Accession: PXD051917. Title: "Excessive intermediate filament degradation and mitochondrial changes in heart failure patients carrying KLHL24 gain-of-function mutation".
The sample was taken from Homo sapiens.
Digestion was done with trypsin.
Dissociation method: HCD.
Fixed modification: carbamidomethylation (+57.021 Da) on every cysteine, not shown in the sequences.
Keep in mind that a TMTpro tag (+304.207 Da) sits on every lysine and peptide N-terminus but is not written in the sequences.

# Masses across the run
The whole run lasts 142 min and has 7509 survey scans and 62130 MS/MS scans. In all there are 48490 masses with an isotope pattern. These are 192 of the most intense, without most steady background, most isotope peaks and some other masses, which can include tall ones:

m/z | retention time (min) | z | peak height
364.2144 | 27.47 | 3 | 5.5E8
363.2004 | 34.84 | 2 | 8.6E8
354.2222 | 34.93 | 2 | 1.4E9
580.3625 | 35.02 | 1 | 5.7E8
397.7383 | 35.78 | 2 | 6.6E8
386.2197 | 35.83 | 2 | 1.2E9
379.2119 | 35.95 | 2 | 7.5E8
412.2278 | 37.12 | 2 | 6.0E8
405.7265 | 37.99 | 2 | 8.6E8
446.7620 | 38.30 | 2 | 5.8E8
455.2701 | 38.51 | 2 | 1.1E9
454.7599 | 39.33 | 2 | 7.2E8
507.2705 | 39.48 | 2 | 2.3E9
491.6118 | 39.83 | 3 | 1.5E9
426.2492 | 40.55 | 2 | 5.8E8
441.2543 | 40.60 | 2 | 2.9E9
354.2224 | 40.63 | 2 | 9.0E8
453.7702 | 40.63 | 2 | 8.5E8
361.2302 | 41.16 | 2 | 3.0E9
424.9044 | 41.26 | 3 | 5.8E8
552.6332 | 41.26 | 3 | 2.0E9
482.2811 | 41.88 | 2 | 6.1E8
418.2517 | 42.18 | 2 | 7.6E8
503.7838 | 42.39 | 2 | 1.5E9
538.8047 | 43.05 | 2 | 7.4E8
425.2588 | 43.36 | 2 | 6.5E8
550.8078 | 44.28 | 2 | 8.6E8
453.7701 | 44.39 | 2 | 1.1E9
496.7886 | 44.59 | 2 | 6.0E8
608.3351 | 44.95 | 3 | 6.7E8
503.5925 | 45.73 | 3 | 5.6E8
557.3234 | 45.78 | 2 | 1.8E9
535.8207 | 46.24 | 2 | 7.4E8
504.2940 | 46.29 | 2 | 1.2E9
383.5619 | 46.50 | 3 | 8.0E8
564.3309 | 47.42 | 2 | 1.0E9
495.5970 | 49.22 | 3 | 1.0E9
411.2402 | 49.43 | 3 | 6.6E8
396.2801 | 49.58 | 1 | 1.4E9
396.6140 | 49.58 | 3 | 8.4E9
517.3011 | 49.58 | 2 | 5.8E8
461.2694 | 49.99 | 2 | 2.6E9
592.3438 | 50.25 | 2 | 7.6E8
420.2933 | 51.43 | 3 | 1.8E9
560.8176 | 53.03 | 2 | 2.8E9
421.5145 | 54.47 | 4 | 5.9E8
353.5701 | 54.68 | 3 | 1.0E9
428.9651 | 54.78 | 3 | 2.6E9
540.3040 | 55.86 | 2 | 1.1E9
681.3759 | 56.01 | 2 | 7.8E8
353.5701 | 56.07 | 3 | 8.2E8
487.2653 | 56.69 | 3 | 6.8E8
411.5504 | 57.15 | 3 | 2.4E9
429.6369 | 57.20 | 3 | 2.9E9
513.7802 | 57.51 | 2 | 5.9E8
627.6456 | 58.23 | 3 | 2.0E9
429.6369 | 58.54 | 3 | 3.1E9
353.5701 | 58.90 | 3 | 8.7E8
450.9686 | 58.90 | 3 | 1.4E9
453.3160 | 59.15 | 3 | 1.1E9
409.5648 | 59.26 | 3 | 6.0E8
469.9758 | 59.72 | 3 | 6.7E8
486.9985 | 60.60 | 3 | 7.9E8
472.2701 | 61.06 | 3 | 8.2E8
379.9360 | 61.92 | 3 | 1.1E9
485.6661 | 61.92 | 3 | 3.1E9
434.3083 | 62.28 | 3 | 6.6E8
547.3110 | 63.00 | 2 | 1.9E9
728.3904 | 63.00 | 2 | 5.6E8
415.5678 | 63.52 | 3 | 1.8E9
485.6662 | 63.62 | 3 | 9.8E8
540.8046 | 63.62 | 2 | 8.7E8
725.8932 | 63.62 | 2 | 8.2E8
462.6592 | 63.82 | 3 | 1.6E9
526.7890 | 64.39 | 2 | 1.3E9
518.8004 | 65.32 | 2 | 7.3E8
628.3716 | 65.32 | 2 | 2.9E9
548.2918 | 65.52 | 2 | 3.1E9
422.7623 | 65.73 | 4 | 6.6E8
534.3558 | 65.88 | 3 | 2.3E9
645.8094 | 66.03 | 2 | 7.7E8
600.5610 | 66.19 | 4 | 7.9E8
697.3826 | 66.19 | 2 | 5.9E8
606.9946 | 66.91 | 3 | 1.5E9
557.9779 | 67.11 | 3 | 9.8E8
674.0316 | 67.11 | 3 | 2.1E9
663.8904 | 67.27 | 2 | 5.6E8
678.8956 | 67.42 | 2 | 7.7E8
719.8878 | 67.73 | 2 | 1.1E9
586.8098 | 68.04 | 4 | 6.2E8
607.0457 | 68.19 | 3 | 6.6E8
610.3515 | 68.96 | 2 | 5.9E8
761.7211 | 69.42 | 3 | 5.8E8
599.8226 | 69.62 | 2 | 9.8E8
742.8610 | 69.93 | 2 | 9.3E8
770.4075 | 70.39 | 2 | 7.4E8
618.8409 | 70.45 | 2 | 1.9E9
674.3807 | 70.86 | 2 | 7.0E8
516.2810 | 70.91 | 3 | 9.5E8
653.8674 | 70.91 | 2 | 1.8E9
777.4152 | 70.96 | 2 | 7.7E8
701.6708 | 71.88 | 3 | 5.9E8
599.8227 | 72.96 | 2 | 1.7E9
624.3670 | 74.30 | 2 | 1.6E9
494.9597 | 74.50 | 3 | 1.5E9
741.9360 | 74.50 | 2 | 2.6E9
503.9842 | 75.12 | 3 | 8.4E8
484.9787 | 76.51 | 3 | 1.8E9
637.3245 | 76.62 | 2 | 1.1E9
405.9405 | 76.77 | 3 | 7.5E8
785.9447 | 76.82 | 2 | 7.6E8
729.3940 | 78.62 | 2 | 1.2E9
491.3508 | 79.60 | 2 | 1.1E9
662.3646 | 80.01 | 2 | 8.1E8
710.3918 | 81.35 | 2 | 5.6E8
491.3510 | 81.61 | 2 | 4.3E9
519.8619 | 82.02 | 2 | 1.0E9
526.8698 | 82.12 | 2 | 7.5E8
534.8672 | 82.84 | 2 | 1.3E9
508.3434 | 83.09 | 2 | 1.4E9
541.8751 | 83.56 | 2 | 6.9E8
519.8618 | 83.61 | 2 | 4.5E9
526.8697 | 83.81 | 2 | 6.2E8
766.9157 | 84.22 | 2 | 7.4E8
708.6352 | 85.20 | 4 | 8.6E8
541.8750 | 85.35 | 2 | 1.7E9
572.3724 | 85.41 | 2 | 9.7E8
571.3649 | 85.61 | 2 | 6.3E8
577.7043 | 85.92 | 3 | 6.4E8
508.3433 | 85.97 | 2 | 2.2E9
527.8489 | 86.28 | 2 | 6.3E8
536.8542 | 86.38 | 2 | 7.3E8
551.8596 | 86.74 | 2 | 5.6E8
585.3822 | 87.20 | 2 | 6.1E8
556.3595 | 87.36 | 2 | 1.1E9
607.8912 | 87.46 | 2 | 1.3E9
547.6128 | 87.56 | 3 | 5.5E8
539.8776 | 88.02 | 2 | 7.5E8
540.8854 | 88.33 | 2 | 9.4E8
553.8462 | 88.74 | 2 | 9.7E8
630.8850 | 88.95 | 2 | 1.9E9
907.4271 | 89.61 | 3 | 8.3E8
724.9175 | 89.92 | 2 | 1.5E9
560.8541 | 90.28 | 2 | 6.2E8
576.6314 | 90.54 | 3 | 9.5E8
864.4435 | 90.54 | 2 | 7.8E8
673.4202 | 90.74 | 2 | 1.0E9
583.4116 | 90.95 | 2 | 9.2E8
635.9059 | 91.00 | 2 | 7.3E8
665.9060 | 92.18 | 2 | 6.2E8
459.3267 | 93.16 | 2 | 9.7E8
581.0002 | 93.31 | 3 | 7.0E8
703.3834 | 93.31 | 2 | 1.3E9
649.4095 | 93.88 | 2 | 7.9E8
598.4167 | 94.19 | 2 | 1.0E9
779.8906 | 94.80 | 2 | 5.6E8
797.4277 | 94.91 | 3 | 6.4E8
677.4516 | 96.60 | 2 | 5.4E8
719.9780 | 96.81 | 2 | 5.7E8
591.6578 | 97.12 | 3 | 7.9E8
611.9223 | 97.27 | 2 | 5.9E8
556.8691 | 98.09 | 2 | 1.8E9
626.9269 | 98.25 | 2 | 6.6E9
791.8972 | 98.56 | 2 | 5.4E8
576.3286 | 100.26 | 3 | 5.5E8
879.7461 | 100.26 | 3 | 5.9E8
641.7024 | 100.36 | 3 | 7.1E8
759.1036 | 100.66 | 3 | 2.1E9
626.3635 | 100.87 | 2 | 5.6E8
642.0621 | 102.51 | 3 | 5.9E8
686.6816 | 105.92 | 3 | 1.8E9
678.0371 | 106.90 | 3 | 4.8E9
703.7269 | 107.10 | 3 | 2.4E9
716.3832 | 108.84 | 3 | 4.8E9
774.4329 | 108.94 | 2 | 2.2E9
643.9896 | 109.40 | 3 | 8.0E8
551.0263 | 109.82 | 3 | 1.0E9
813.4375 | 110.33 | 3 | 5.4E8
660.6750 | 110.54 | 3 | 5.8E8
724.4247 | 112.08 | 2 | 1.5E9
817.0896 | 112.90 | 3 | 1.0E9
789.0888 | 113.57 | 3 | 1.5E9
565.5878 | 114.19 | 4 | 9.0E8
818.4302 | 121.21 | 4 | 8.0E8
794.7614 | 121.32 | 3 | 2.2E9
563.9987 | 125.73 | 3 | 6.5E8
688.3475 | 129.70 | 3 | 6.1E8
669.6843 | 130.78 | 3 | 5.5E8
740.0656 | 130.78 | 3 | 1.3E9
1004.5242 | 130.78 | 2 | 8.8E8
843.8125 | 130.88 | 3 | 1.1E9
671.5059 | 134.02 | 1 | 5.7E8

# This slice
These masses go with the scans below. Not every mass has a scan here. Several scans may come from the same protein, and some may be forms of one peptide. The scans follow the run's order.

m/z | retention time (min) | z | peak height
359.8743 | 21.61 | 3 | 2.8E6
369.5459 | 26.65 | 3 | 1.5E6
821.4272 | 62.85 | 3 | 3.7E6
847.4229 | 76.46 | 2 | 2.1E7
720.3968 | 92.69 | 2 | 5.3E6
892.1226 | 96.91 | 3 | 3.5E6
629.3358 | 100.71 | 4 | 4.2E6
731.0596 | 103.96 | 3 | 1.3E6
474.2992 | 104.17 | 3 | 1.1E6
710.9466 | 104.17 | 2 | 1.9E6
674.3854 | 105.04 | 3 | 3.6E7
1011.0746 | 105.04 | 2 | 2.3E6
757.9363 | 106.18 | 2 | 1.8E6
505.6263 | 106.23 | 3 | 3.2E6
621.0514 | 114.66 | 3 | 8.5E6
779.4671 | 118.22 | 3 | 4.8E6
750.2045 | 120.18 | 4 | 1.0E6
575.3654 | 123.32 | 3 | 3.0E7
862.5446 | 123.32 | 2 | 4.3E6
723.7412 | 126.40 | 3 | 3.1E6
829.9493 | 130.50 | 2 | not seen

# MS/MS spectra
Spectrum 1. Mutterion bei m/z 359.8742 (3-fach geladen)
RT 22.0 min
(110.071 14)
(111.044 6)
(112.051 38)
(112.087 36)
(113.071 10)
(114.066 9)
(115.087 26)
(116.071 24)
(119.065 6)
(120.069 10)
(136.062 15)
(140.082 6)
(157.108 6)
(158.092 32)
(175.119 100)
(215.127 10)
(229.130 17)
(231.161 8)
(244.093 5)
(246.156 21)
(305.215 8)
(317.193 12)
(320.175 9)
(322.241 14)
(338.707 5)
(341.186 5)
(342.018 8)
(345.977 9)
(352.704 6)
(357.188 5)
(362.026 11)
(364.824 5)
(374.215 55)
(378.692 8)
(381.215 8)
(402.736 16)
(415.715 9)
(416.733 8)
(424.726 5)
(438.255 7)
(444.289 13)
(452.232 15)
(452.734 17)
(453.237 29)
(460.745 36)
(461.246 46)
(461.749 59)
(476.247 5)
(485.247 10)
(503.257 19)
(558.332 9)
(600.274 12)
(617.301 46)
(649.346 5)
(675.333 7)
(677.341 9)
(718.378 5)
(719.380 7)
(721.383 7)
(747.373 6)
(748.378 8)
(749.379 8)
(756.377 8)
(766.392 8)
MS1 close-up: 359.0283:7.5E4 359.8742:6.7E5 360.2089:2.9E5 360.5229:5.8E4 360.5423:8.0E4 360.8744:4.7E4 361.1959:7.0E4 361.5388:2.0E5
First choice: RNEGAAR (very strong, 99%)
Protein: Eukaryotic translation initiation factor 3 subunit F (EIF3F, O00303)
Fragment annotation:
  175.119 y1
  374.215 y4
  617.301 y6
  112.087 immonium R-NH3
  158.092 y1-NH3
  246.156 y2
  503.257 y5
  229.130 y2-NH3
  600.274 y6-NH3
  317.193 y3
  485.247 y5-H2O
  558.332 b2-NH3
  305.215 cleaved tag
  416.733 b5++
  381.215 b4++
  231.161 b1++
  352.704 b3++
  157.108 y1-H2O
  357.188 y4-NH3

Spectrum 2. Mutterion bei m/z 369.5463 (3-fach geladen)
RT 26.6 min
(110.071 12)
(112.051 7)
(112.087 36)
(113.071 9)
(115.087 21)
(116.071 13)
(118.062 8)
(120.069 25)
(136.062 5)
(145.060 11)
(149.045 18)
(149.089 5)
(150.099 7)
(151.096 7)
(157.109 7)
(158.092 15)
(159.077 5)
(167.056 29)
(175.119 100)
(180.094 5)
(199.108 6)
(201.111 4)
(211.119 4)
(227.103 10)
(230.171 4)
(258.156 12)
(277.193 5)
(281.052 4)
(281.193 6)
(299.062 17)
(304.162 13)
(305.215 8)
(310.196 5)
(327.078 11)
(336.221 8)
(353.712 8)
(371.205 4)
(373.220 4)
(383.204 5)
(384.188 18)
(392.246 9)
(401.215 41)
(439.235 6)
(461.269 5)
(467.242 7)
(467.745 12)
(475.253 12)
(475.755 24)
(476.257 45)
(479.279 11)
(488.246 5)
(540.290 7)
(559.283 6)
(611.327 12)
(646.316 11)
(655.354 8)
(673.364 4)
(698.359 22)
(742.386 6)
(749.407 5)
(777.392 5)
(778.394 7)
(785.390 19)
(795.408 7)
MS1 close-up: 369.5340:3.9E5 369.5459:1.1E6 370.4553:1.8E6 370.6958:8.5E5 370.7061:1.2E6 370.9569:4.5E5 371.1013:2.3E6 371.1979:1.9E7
First choice: RSASPER (very strong, 99%)
Protein: Serine/arginine-rich splicing factor 7 (SRSF7, Q16629)
Fragment annotation:
  175.119 y1
  401.215 y3
  112.087 immonium R-NH3
  384.188 y3-NH3
  158.092 y1-NH3
  304.162 y2
  646.316 y6
  305.215 cleaved tag
  353.712 b4++
  157.109 y1-H2O
  559.283 y5
  383.204 y3-H2O
  310.196 b3++
  488.246 y4
  201.111 y3++

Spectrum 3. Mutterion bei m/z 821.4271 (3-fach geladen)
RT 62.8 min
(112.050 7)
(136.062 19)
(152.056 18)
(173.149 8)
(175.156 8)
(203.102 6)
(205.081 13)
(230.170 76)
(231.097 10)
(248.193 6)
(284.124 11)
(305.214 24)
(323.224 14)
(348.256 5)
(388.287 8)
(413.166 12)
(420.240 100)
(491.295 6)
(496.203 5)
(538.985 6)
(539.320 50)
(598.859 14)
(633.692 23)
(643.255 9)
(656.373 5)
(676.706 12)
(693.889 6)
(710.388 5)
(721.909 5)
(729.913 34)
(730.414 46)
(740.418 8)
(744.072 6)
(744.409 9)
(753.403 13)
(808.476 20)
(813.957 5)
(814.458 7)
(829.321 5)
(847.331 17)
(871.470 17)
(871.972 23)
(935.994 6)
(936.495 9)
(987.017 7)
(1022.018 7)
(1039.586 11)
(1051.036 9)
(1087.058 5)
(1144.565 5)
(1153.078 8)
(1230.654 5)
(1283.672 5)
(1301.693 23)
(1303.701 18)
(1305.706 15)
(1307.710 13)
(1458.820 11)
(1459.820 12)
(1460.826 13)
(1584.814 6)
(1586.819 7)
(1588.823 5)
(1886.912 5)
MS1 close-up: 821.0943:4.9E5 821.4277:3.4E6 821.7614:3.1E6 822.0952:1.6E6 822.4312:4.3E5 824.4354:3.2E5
First choice: N[Deamidated]KESKDPADETEAD (weak, 45%) / something unlisted (weak, 55%)
Protein: Stathmin (STMN1, P16949), if the peptide is right
Fragment annotation:
  420.240 b1
  305.214 cleaved tag
  808.476 b6++
  847.331 y8
  205.081 y2
  1022.018 y13++
  491.295 b3++
  829.321 y8-H2O

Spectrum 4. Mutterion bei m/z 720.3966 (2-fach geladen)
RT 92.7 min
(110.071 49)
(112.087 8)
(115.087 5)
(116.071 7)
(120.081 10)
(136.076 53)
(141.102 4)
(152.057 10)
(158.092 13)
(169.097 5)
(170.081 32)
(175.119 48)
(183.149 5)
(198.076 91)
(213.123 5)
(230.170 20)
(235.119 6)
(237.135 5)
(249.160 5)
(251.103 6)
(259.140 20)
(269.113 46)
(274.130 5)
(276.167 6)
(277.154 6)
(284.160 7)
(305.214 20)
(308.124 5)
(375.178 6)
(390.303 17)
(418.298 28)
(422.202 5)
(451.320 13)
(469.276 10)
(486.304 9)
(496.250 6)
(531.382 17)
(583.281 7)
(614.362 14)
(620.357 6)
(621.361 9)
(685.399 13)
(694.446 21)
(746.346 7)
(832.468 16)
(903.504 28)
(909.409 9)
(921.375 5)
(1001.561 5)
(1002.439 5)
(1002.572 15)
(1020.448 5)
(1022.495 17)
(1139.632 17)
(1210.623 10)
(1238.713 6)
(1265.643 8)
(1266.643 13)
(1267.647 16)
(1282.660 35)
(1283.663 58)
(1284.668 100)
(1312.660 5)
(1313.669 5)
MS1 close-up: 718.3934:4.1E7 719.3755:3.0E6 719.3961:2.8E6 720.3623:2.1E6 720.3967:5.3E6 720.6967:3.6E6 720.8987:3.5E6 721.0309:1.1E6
First choice: ILYYSGYTR (very strong, 99%)
Protein: Ribosome-releasing factor 2, mitochondrial (GFM2, Q969S9)
Fragment annotation:
  136.076 immonium Y
  175.119 y1
  418.298 b1
  694.446 b3
  259.140 y2-NH3
  305.214 cleaved tag
  1022.495 y8
  531.382 b2
  390.303 a1
  158.092 y1-NH3
  909.409 y7
  112.087 immonium R-NH3
  746.346 y6
  583.281 y5
  276.167 y2
  496.250 y4
  1001.561 b6
  308.124 YSG internal
  422.202 y3-NH3

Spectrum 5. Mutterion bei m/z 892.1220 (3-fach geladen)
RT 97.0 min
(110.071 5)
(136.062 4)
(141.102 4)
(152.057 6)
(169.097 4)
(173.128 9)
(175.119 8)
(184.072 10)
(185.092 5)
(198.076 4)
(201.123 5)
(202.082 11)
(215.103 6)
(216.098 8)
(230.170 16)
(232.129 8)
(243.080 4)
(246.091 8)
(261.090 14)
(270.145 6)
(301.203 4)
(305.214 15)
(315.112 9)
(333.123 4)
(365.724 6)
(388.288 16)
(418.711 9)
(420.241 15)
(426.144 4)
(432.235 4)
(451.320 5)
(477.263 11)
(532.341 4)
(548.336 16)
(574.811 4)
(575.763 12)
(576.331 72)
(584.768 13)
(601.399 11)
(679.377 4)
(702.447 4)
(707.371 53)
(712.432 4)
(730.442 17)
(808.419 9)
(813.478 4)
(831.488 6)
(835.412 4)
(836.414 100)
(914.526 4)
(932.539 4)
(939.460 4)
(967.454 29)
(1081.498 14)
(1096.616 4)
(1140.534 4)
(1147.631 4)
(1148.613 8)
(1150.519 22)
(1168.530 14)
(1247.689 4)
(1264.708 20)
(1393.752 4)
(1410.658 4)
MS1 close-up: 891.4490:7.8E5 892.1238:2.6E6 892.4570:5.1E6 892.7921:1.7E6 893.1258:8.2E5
First choice: DGVMEMNSIEPAKETTTNV (very strong, 99%)
Protein: Solute carrier family 2, facilitated glucose transporter member 3 (SLC2A3, P11169)
Fragment annotation:
  836.414 b5
  576.331 b3
  707.371 b4
  967.454 b6
  1150.519 b8-H2O
  1264.708 y9
  730.442 EPAK internal
  548.336 a3
  420.241 b1
  305.214 cleaved tag
  1081.498 b7
  261.090 ME internal
  1168.530 b8
  477.263 b2
  601.399 PAK internal
  202.082 NS internal
  184.072 NS-H2O internal
  173.128 SI-CO internal
  808.419 a5
  315.112 MNS-H2O internal
  232.129 y2
  216.098 TN internal
  246.091 MN internal
  831.488 PAKET internal
  215.103 y2-NH3
  201.123 SI internal
  1410.658 b10
  333.123 MNS internal
  679.377 a4
  169.097 PA internal
  1140.534 a8
  932.539 PAKETT internal
  1096.616 y7
  141.102 PA-CO internal
  1247.689 y9-NH3
  1393.752 y10
  939.460 a6
  243.080 ME-H2O internal

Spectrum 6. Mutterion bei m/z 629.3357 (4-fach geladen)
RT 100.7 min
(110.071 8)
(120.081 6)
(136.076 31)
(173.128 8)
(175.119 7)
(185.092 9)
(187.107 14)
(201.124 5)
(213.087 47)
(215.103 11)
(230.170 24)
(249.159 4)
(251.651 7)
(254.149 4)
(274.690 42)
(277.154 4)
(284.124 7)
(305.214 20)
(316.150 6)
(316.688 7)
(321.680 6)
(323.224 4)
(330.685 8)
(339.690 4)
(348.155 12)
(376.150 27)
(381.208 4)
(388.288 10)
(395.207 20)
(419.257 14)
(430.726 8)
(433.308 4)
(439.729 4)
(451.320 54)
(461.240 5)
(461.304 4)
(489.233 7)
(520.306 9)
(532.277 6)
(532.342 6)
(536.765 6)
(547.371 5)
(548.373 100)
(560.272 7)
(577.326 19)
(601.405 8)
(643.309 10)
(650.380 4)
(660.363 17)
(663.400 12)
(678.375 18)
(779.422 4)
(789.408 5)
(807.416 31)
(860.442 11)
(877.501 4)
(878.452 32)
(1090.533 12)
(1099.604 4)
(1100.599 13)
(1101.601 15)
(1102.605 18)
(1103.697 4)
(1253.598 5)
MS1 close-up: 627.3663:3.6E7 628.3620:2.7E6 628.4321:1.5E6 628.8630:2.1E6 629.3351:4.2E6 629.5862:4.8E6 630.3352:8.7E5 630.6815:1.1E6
First choice: NTGTEAPDYLATVDVDPK (very strong, 99%)
Protein: Methanethiol oxidase (SELENBP1, Q13228)
Fragment annotation:
  548.373 y2
  451.320 y1
  213.087 PD internal
  274.690 y2++
  878.452 b6
  807.416 b5
  136.076 immonium Y
  376.150 PDY internal
  305.214 cleaved tag
  577.326 b3
  678.375 b4
  660.363 b4-H2O
  187.107 VD-CO internal
  419.257 b1
  663.400 y3
  1090.533 b8
  860.442 b6-H2O
  215.103 VD internal
  520.306 b2
  185.092 PD-CO internal
  173.128 TV-CO internal
  489.233 PDYL internal
  560.272 PDYLA internal
  284.124 APD internal
  316.150 TVD internal
  789.408 b5-H2O
  1253.598 b9
  201.124 TV internal
  650.380 a4
  779.422 a5
  277.154 YL internal
  877.501 y5
  249.159 YL-CO internal
  433.308 y1-H2O

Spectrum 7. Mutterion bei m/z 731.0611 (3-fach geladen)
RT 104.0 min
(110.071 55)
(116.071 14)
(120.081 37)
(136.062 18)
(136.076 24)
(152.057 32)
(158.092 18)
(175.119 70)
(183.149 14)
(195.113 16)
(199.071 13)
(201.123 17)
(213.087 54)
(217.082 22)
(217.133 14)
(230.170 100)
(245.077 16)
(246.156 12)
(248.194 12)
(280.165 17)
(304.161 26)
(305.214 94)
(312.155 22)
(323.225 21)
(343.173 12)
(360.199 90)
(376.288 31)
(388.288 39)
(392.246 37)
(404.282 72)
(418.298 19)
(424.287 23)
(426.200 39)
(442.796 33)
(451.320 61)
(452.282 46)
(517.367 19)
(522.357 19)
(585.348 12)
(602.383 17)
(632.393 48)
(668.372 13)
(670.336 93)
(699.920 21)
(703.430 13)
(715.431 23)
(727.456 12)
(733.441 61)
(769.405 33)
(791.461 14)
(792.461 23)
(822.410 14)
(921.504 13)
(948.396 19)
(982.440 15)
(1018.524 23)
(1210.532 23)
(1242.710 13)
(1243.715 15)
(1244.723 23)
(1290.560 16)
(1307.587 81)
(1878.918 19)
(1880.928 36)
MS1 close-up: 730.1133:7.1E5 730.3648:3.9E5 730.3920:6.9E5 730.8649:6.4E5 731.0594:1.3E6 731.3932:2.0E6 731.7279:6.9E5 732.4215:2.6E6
First choice: FKPPMCFSLDNAR (very strong, 99%)
Protein: 5-phosphohydroxy-L-lysine phospho-lyase (PHYKPL, Q8IUZ5)
Fragment annotation:
  305.214 cleaved tag
  360.199 y3
  1307.587 y11
  175.119 y1
  452.282 b1
  120.081 immonium F
  442.796 b2++
  424.287 a1
  1210.532 y10
  158.092 y1-NH3
  1290.560 y11-NH3
  982.440 y8
  822.410 y7
  343.173 y3-NH3
  246.156 y2

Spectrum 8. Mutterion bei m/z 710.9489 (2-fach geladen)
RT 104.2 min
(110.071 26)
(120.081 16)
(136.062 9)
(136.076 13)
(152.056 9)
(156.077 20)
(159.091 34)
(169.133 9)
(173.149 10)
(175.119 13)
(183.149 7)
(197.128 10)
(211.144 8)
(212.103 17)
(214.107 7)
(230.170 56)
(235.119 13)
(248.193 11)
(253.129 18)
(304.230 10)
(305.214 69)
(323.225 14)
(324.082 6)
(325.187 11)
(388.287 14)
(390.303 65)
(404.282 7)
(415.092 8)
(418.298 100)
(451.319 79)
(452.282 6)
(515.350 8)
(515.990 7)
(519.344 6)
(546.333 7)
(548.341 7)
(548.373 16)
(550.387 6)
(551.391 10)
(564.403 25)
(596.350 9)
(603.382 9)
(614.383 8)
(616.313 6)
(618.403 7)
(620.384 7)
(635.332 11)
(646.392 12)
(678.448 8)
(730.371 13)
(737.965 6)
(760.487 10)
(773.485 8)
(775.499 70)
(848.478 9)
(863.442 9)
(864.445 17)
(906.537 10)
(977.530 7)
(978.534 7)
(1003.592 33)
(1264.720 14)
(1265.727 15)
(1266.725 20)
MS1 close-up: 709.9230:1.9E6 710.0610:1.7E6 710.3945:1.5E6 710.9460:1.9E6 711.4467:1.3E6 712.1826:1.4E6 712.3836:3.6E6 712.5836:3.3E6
First choice: LPMPNLK (very strong, 99%)
Protein: Methanethiol oxidase (SELENBP1, Q13228)
Fragment annotation:
  418.298 b1
  451.319 y1
  775.499 y4
  305.214 cleaved tag
  390.303 a1
  1003.592 y6
  564.403 y2
  646.392 b3
  325.187 PNL internal
  906.537 y5
  678.448 y3
  515.350 b2

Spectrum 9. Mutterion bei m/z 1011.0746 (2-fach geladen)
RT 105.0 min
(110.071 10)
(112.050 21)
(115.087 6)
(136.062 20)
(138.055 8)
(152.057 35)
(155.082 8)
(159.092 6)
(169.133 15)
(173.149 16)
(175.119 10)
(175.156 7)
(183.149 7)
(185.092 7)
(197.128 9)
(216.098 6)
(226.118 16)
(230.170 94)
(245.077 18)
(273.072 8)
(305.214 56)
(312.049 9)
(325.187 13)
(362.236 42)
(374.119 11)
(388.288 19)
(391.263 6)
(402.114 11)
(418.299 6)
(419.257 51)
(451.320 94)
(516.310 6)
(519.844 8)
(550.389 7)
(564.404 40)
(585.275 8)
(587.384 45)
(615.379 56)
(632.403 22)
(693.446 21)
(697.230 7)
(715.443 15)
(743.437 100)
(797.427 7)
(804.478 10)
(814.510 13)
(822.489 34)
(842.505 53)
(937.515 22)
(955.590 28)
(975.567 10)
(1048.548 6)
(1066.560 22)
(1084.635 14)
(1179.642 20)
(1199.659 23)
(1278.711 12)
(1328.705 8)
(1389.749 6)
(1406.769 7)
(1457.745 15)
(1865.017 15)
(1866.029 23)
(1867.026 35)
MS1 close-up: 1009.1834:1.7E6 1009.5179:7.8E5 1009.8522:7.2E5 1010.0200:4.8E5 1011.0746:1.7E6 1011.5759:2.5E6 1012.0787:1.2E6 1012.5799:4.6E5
First choice: GGPVQVLEDEELK (very strong, 99%)
Protein: Methanethiol oxidase (SELENBP1, Q13228)
Fragment annotation:
  743.437 b5
  451.320 y1
  615.379 b4
  305.214 cleaved tag
  842.505 b6
  419.257 b2
  587.384 a4
  362.236 b1
  564.404 y2
  822.489 y4
  955.590 b7
  1199.659 b9
  1066.560 y6
  937.515 y5
  693.446 y3
  1179.642 y7
  245.077 ED internal
  715.443 a5
  169.133 PV-CO internal
  1457.745 b11
  1084.635 b8
  814.510 a6
  325.187 PVQ internal
  1278.711 y8
  374.119 EDE internal
  804.478 y4-H2O
  197.128 PV internal
  1328.705 b10
  155.082 GP internal
  1406.769 y9
  391.263 a2
  1389.749 y9-NH3
  1048.548 y6-H2O
  516.310 b3

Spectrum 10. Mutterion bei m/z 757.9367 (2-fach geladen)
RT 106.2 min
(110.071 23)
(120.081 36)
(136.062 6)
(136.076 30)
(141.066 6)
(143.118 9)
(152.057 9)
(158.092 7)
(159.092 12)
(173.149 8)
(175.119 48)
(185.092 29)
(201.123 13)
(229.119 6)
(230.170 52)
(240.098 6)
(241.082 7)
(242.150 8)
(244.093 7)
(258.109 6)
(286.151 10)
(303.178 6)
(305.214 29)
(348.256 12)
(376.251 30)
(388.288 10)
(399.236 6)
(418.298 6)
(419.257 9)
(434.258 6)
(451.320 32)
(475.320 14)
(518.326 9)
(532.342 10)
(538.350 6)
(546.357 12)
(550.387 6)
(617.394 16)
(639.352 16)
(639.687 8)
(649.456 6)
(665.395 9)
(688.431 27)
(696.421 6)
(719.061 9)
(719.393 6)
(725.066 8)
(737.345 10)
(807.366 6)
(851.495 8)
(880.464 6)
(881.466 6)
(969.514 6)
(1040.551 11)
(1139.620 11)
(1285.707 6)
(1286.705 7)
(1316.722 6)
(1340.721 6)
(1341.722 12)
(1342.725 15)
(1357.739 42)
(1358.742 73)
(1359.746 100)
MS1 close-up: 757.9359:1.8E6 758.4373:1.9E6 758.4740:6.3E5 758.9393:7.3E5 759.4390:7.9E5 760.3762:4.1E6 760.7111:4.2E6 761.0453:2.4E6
First choice: AVAAAYTFLQR (very strong, 99%)
Protein: Endoplasmic reticulum protein SC65 (P3H4, Q92791)
Fragment annotation:
  175.119 y1
  120.081 immonium F
  136.076 immonium Y
  376.251 b1
  305.214 cleaved tag
  688.431 b5
  617.394 b4
  475.320 b2
  546.357 b3
  348.256 a1
  1040.551 y9
  1139.620 y10
  286.151 y2-NH3
  242.150 VAA internal
  851.495 b6
  158.092 y1-NH3
  303.178 y2
  969.514 y8
  399.236 y3-NH3
  881.466 y7-H2O M+1
  880.464 y7-H2O

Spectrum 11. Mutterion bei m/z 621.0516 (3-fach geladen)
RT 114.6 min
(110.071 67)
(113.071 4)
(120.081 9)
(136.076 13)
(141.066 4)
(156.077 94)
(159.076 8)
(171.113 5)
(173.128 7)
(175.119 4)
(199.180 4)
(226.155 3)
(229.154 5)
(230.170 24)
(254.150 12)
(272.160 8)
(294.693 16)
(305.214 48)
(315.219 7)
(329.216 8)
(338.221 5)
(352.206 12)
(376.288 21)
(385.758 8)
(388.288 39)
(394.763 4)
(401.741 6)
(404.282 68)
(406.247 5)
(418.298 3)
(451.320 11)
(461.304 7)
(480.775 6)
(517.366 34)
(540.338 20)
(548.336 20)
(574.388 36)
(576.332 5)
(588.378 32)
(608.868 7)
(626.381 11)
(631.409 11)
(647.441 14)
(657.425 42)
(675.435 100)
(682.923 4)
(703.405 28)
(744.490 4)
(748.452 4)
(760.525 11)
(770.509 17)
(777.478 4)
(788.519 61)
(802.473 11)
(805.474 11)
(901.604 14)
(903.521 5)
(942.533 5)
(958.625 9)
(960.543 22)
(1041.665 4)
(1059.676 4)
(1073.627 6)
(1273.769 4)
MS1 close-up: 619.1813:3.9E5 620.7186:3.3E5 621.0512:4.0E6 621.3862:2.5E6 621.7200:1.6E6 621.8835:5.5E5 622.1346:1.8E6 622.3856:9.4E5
First choice: VIGTLLGTVDKH (very strong, 99%)
Protein: Eukaryotic translation initiation factor 3 subunit F (EIF3F, O00303)
Fragment annotation:
  675.435 b4
  156.077 y1
  404.282 b1
  110.071 immonium H
  788.519 b5
  305.214 cleaved tag
  657.425 b4-H2O
  574.388 b3
  517.366 b2
  588.378 y2
  703.405 y3
  960.543 y6
  376.288 a1
  548.336 DK internal
  770.509 b5-H2O
  294.693 y2++
  901.604 b6
  647.441 a4
  254.150 IGT-H2O internal
  352.206 y3++
  802.473 y4
  760.525 a5
  958.625 b7
  159.076 GT internal
  272.160 IGT internal
  1073.627 y7
  480.775 y6++
  401.741 y4++
  171.113 IG internal
  903.521 y5
  942.533 y6-H2O
  1059.676 b8
  141.066 GT-H2O internal
  1041.665 b8-H2O
  748.452 TVDK internal
  1273.769 b10

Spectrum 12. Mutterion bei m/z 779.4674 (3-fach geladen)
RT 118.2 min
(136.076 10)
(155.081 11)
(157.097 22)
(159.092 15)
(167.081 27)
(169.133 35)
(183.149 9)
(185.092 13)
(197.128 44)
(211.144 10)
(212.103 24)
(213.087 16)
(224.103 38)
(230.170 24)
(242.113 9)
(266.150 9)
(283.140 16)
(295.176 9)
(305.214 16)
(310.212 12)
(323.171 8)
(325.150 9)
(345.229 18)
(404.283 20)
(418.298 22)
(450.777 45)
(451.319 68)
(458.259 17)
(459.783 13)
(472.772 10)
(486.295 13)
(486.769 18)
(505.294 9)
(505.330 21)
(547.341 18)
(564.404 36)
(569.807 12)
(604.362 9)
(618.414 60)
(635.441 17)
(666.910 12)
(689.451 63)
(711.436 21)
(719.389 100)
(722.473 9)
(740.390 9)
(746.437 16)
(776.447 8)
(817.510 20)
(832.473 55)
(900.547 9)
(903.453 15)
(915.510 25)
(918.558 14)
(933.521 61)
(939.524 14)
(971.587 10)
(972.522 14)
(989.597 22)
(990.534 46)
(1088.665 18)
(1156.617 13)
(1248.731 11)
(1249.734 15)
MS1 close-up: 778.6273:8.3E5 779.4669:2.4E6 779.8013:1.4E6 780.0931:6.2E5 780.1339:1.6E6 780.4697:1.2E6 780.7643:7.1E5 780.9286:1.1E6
First choice: VTLAQTAVPVLCGSALK (very strong, 99%)
Protein: Ribosome-releasing factor 2, mitochondrial (GFM2, Q969S9)
Fragment annotation:
  451.319 y1
  689.451 b4
  618.414 b3
  564.404 y2
  989.597 b7
  505.330 b2
  404.283 b1
  817.510 b5
  1088.665 b8
  635.441 y3
  305.214 cleaved tag
  1249.734 y9 M+1
  939.524 y6
  918.558 b6
  310.212 PVL internal
  1248.731 y9
  971.587 b7-H2O
  722.473 y4
  900.547 b6-H2O

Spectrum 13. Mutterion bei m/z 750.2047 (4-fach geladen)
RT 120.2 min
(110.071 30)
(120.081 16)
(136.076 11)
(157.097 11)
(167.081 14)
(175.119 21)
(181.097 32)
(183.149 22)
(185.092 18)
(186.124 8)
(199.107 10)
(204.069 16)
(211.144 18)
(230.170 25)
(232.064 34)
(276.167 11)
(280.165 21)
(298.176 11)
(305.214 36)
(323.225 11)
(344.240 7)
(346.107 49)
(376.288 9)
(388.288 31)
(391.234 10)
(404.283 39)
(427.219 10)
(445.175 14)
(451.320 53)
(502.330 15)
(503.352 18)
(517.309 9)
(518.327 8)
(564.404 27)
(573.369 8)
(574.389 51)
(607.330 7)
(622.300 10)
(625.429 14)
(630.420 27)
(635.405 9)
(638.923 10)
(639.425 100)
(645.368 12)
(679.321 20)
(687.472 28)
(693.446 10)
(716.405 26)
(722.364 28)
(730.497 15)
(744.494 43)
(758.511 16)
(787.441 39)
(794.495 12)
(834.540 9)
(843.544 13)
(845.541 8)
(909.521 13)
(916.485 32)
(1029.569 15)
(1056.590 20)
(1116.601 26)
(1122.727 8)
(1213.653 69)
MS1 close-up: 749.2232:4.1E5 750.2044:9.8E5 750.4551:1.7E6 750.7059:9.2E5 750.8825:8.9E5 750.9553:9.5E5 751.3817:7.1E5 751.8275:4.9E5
First choice: VVALASKPLPTVPSLEAAQQLTR (very strong, 99%)
Protein: Polyamine-transporting ATPase 13A2 (ATP13A2, Q9NQ11)
Fragment annotation:
  639.425 b7++
  1213.653 y11
  574.389 b3
  744.494 b9++
  787.441 y7
  404.283 b1
  305.214 cleaved tag
  916.485 y8
  181.097 PT-H2O internal
  687.472 b4
  630.420 b7-H2O++
  1116.601 y10
  716.405 y6
  183.149 PL-CO internal
  280.165 PTV-H2O internal
  175.119 y1
  503.352 b2
  185.092 PS internal
  211.144 PL internal
  758.511 b5
  1029.569 y9
  167.081 PS-H2O internal
  843.544 b11++
  645.368 y5
  298.176 PTV internal
  276.167 y2
  157.097 PS-CO internal
  199.107 PT internal
  427.219 PSLE internal
  517.309 y4
  834.540 b11-H2O++
  376.288 a1
  845.541 b6
  186.124 y3-H2O++
  607.330 y11++

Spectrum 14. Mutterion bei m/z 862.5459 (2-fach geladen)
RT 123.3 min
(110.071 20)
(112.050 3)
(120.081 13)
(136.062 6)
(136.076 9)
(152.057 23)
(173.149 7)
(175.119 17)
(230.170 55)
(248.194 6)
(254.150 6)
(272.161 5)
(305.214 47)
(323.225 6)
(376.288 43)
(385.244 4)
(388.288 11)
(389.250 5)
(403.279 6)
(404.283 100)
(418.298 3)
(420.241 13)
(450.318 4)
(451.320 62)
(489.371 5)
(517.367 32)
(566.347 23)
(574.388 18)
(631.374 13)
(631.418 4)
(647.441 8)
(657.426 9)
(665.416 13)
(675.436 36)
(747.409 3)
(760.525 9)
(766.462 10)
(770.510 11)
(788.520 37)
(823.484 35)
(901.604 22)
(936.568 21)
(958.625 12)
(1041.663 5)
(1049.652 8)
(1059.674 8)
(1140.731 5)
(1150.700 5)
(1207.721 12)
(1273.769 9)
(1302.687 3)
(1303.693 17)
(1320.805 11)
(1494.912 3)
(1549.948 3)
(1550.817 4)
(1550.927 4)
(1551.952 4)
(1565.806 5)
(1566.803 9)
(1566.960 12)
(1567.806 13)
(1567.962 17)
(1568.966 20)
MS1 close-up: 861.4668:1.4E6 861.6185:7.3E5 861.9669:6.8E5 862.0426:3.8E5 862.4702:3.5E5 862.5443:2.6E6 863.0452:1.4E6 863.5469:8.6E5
Against scan 11, this peptide measures about 137.06 Da lighter. The peaks in common include that scan's b2, b3, b4, b5, b6, b7, b8 and b10. Moved by the same mass: that scan's y2 to 451.320 (y1 here), y3 to 566.347 (y2 here), y4 to 665.416 (y3 here), y5 to 766.462 (y4 here), y6 to 823.484 (y5 here).
First choice: VIGTLLGTVDK (very strong, 99%)
Protein: Eukaryotic translation initiation factor 3 subunit F (EIF3F, O00303)
Fragment annotation:
  404.283 b1
  451.320 y1
  305.214 cleaved tag
  376.288 a1
  788.520 b5
  675.436 b4
  823.484 y5
  517.367 b2
  566.347 y2
  901.604 b6
  936.568 y6
  574.388 b3
  665.416 y3
  1207.721 y9
  958.625 b7
  770.510 b5-H2O
  1320.805 y10
  766.462 y4
  1273.769 b10
  760.525 a5
  657.426 b4-H2O
  1049.652 y7
  647.441 a4
  1059.674 b8
  254.150 IGT-H2O internal
  489.371 a2
  1041.663 b8-H2O
  272.161 IGT internal
  1140.731 b9-H2O
  1150.700 y8
  385.244 IGTL internal

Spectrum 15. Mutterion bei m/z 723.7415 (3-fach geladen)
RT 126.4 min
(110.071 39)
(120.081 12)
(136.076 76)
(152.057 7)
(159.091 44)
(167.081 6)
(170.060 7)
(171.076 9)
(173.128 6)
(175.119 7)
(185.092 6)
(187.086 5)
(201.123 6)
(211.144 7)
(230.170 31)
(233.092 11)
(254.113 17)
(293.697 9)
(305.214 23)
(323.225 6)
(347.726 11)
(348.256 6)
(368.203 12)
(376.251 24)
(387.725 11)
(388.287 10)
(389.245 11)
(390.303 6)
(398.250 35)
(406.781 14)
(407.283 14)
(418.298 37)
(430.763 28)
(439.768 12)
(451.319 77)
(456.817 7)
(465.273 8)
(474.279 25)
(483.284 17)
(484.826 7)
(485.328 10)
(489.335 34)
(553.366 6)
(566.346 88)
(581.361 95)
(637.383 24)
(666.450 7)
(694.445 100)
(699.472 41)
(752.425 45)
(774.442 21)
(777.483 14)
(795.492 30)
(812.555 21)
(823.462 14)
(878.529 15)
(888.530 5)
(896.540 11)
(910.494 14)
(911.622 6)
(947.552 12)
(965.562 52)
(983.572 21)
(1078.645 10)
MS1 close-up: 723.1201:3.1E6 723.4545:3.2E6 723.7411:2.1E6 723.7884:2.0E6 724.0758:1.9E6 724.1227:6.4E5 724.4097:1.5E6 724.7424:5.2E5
First choice: LYITTSLYSAWDK (very strong, 99%)
Protein: Methanethiol oxidase (SELENBP1, Q13228)
Fragment annotation:
  694.445 b3
  581.361 b2
  566.346 y2
  451.319 y1
  136.076 immonium Y
  965.562 b6-H2O
  752.425 y3
  159.091 immonium W
  418.298 b1
  795.492 b4
  305.214 cleaved tag
  983.572 b6
  878.529 b5-H2O
  910.494 y5
  777.483 b4-H2O
  823.462 y4
  368.203 y3-NH3++
  896.540 b5
  1078.645 b7-H2O
  666.450 a3
  173.128 SL-CO internal
  390.303 a1
  553.366 a2
  201.123 SL internal
Probable co-eluting peptide: ALPLIVGAQLIHADK (3+), giving b2 489.335, y3 637.383, b4 699.472, y4 774.442, b5 812.555, b6 911.622

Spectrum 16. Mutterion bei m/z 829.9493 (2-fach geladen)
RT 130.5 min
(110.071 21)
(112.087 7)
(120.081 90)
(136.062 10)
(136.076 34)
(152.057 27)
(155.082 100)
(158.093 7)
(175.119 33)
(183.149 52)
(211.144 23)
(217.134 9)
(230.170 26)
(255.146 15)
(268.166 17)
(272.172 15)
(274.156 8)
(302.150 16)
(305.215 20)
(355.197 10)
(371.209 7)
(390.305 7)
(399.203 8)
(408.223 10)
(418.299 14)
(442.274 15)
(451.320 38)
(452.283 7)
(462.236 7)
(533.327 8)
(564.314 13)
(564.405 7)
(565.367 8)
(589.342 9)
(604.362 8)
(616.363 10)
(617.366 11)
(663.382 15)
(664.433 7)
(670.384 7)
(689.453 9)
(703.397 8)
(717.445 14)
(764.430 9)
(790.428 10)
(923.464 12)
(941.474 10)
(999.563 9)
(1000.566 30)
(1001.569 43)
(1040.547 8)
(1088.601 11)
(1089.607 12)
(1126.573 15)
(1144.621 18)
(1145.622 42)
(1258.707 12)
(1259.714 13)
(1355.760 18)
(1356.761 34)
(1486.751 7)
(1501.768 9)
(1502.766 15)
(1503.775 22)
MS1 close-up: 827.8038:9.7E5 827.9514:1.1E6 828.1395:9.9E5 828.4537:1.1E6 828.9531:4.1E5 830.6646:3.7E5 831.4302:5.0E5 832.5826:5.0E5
First choice: LDQTFPFSLMR (strong, 90%)
Protein: Rhomboid domain-containing protein 2 (RHBDD2, Q6NTF9)
Fragment annotation:
  120.081 immonium F
  175.119 y1
  305.215 cleaved tag
  1126.573 y9
  418.299 b1
  533.327 b2
  390.305 a1
  158.093 y1-NH3
  112.087 immonium R-NH3

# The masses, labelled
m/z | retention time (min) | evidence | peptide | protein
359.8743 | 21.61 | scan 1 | RNEGAAR | EIF3F
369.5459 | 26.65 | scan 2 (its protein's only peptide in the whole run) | RSASPER | SRSF7 (rests on one peptide)
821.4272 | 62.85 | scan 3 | N[Deamidated]KESKDPADETEAD (only a guess) | STMN1, if the peptide is right
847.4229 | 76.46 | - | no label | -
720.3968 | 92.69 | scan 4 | ILYYSGYTR | GFM2
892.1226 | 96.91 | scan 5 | DGVMEMNSIEPAKETTTNV | SLC2A3
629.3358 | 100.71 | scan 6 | NTGTEAPDYLATVDVDPK | SELENBP1
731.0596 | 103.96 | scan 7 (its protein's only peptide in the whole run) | FKPPMCFSLDNAR | PHYKPL (rests on one peptide)
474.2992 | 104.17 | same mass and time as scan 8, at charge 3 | LPMPNLK | SELENBP1
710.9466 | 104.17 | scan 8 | LPMPNLK | SELENBP1
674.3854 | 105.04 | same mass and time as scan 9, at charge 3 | GGPVQVLEDEELK | SELENBP1
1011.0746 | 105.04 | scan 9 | GGPVQVLEDEELK | SELENBP1
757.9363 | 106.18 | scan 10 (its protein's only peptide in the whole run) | AVAAAYTFLQR | P3H4 (rests on one peptide)
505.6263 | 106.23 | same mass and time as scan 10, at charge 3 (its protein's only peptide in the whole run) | AVAAAYTFLQR | P3H4 (rests on one peptide)
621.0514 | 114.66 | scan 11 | VIGTLLGTVDKH | EIF3F
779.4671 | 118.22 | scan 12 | VTLAQTAVPVLCGSALK | GFM2
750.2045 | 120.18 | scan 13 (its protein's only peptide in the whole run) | VVALASKPLPTVPSLEAAQQLTR | ATP13A2 (rests on one peptide)
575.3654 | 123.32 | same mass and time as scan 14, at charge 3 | VIGTLLGTVDK | EIF3F
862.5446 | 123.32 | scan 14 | VIGTLLGTVDK | EIF3F
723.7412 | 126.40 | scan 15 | LYITTSLYSAWDK | SELENBP1
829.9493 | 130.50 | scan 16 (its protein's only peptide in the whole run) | LDQTFPFSLMR | RHBDD2 (rests on one peptide)

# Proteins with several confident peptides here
- Scans 1, 11 and 14: 3 peptides of Eukaryotic translation initiation factor 3 subunit F (EIF3F, O00303). These scans cover residues 109-127 of its 357 residues.
- Scans 4 and 12: 2 peptides of Ribosome-releasing factor 2, mitochondrial (GFM2, Q969S9). These scans cover residues 90-98 and 318-334 of its 779 residues.
- Scans 6, 8, 9 and 15: 4 peptides of Methanethiol oxidase (SELENBP1, Q13228). These scans cover residues 35-52, 63-69, 358-370 and 399-411 of its 472 residues.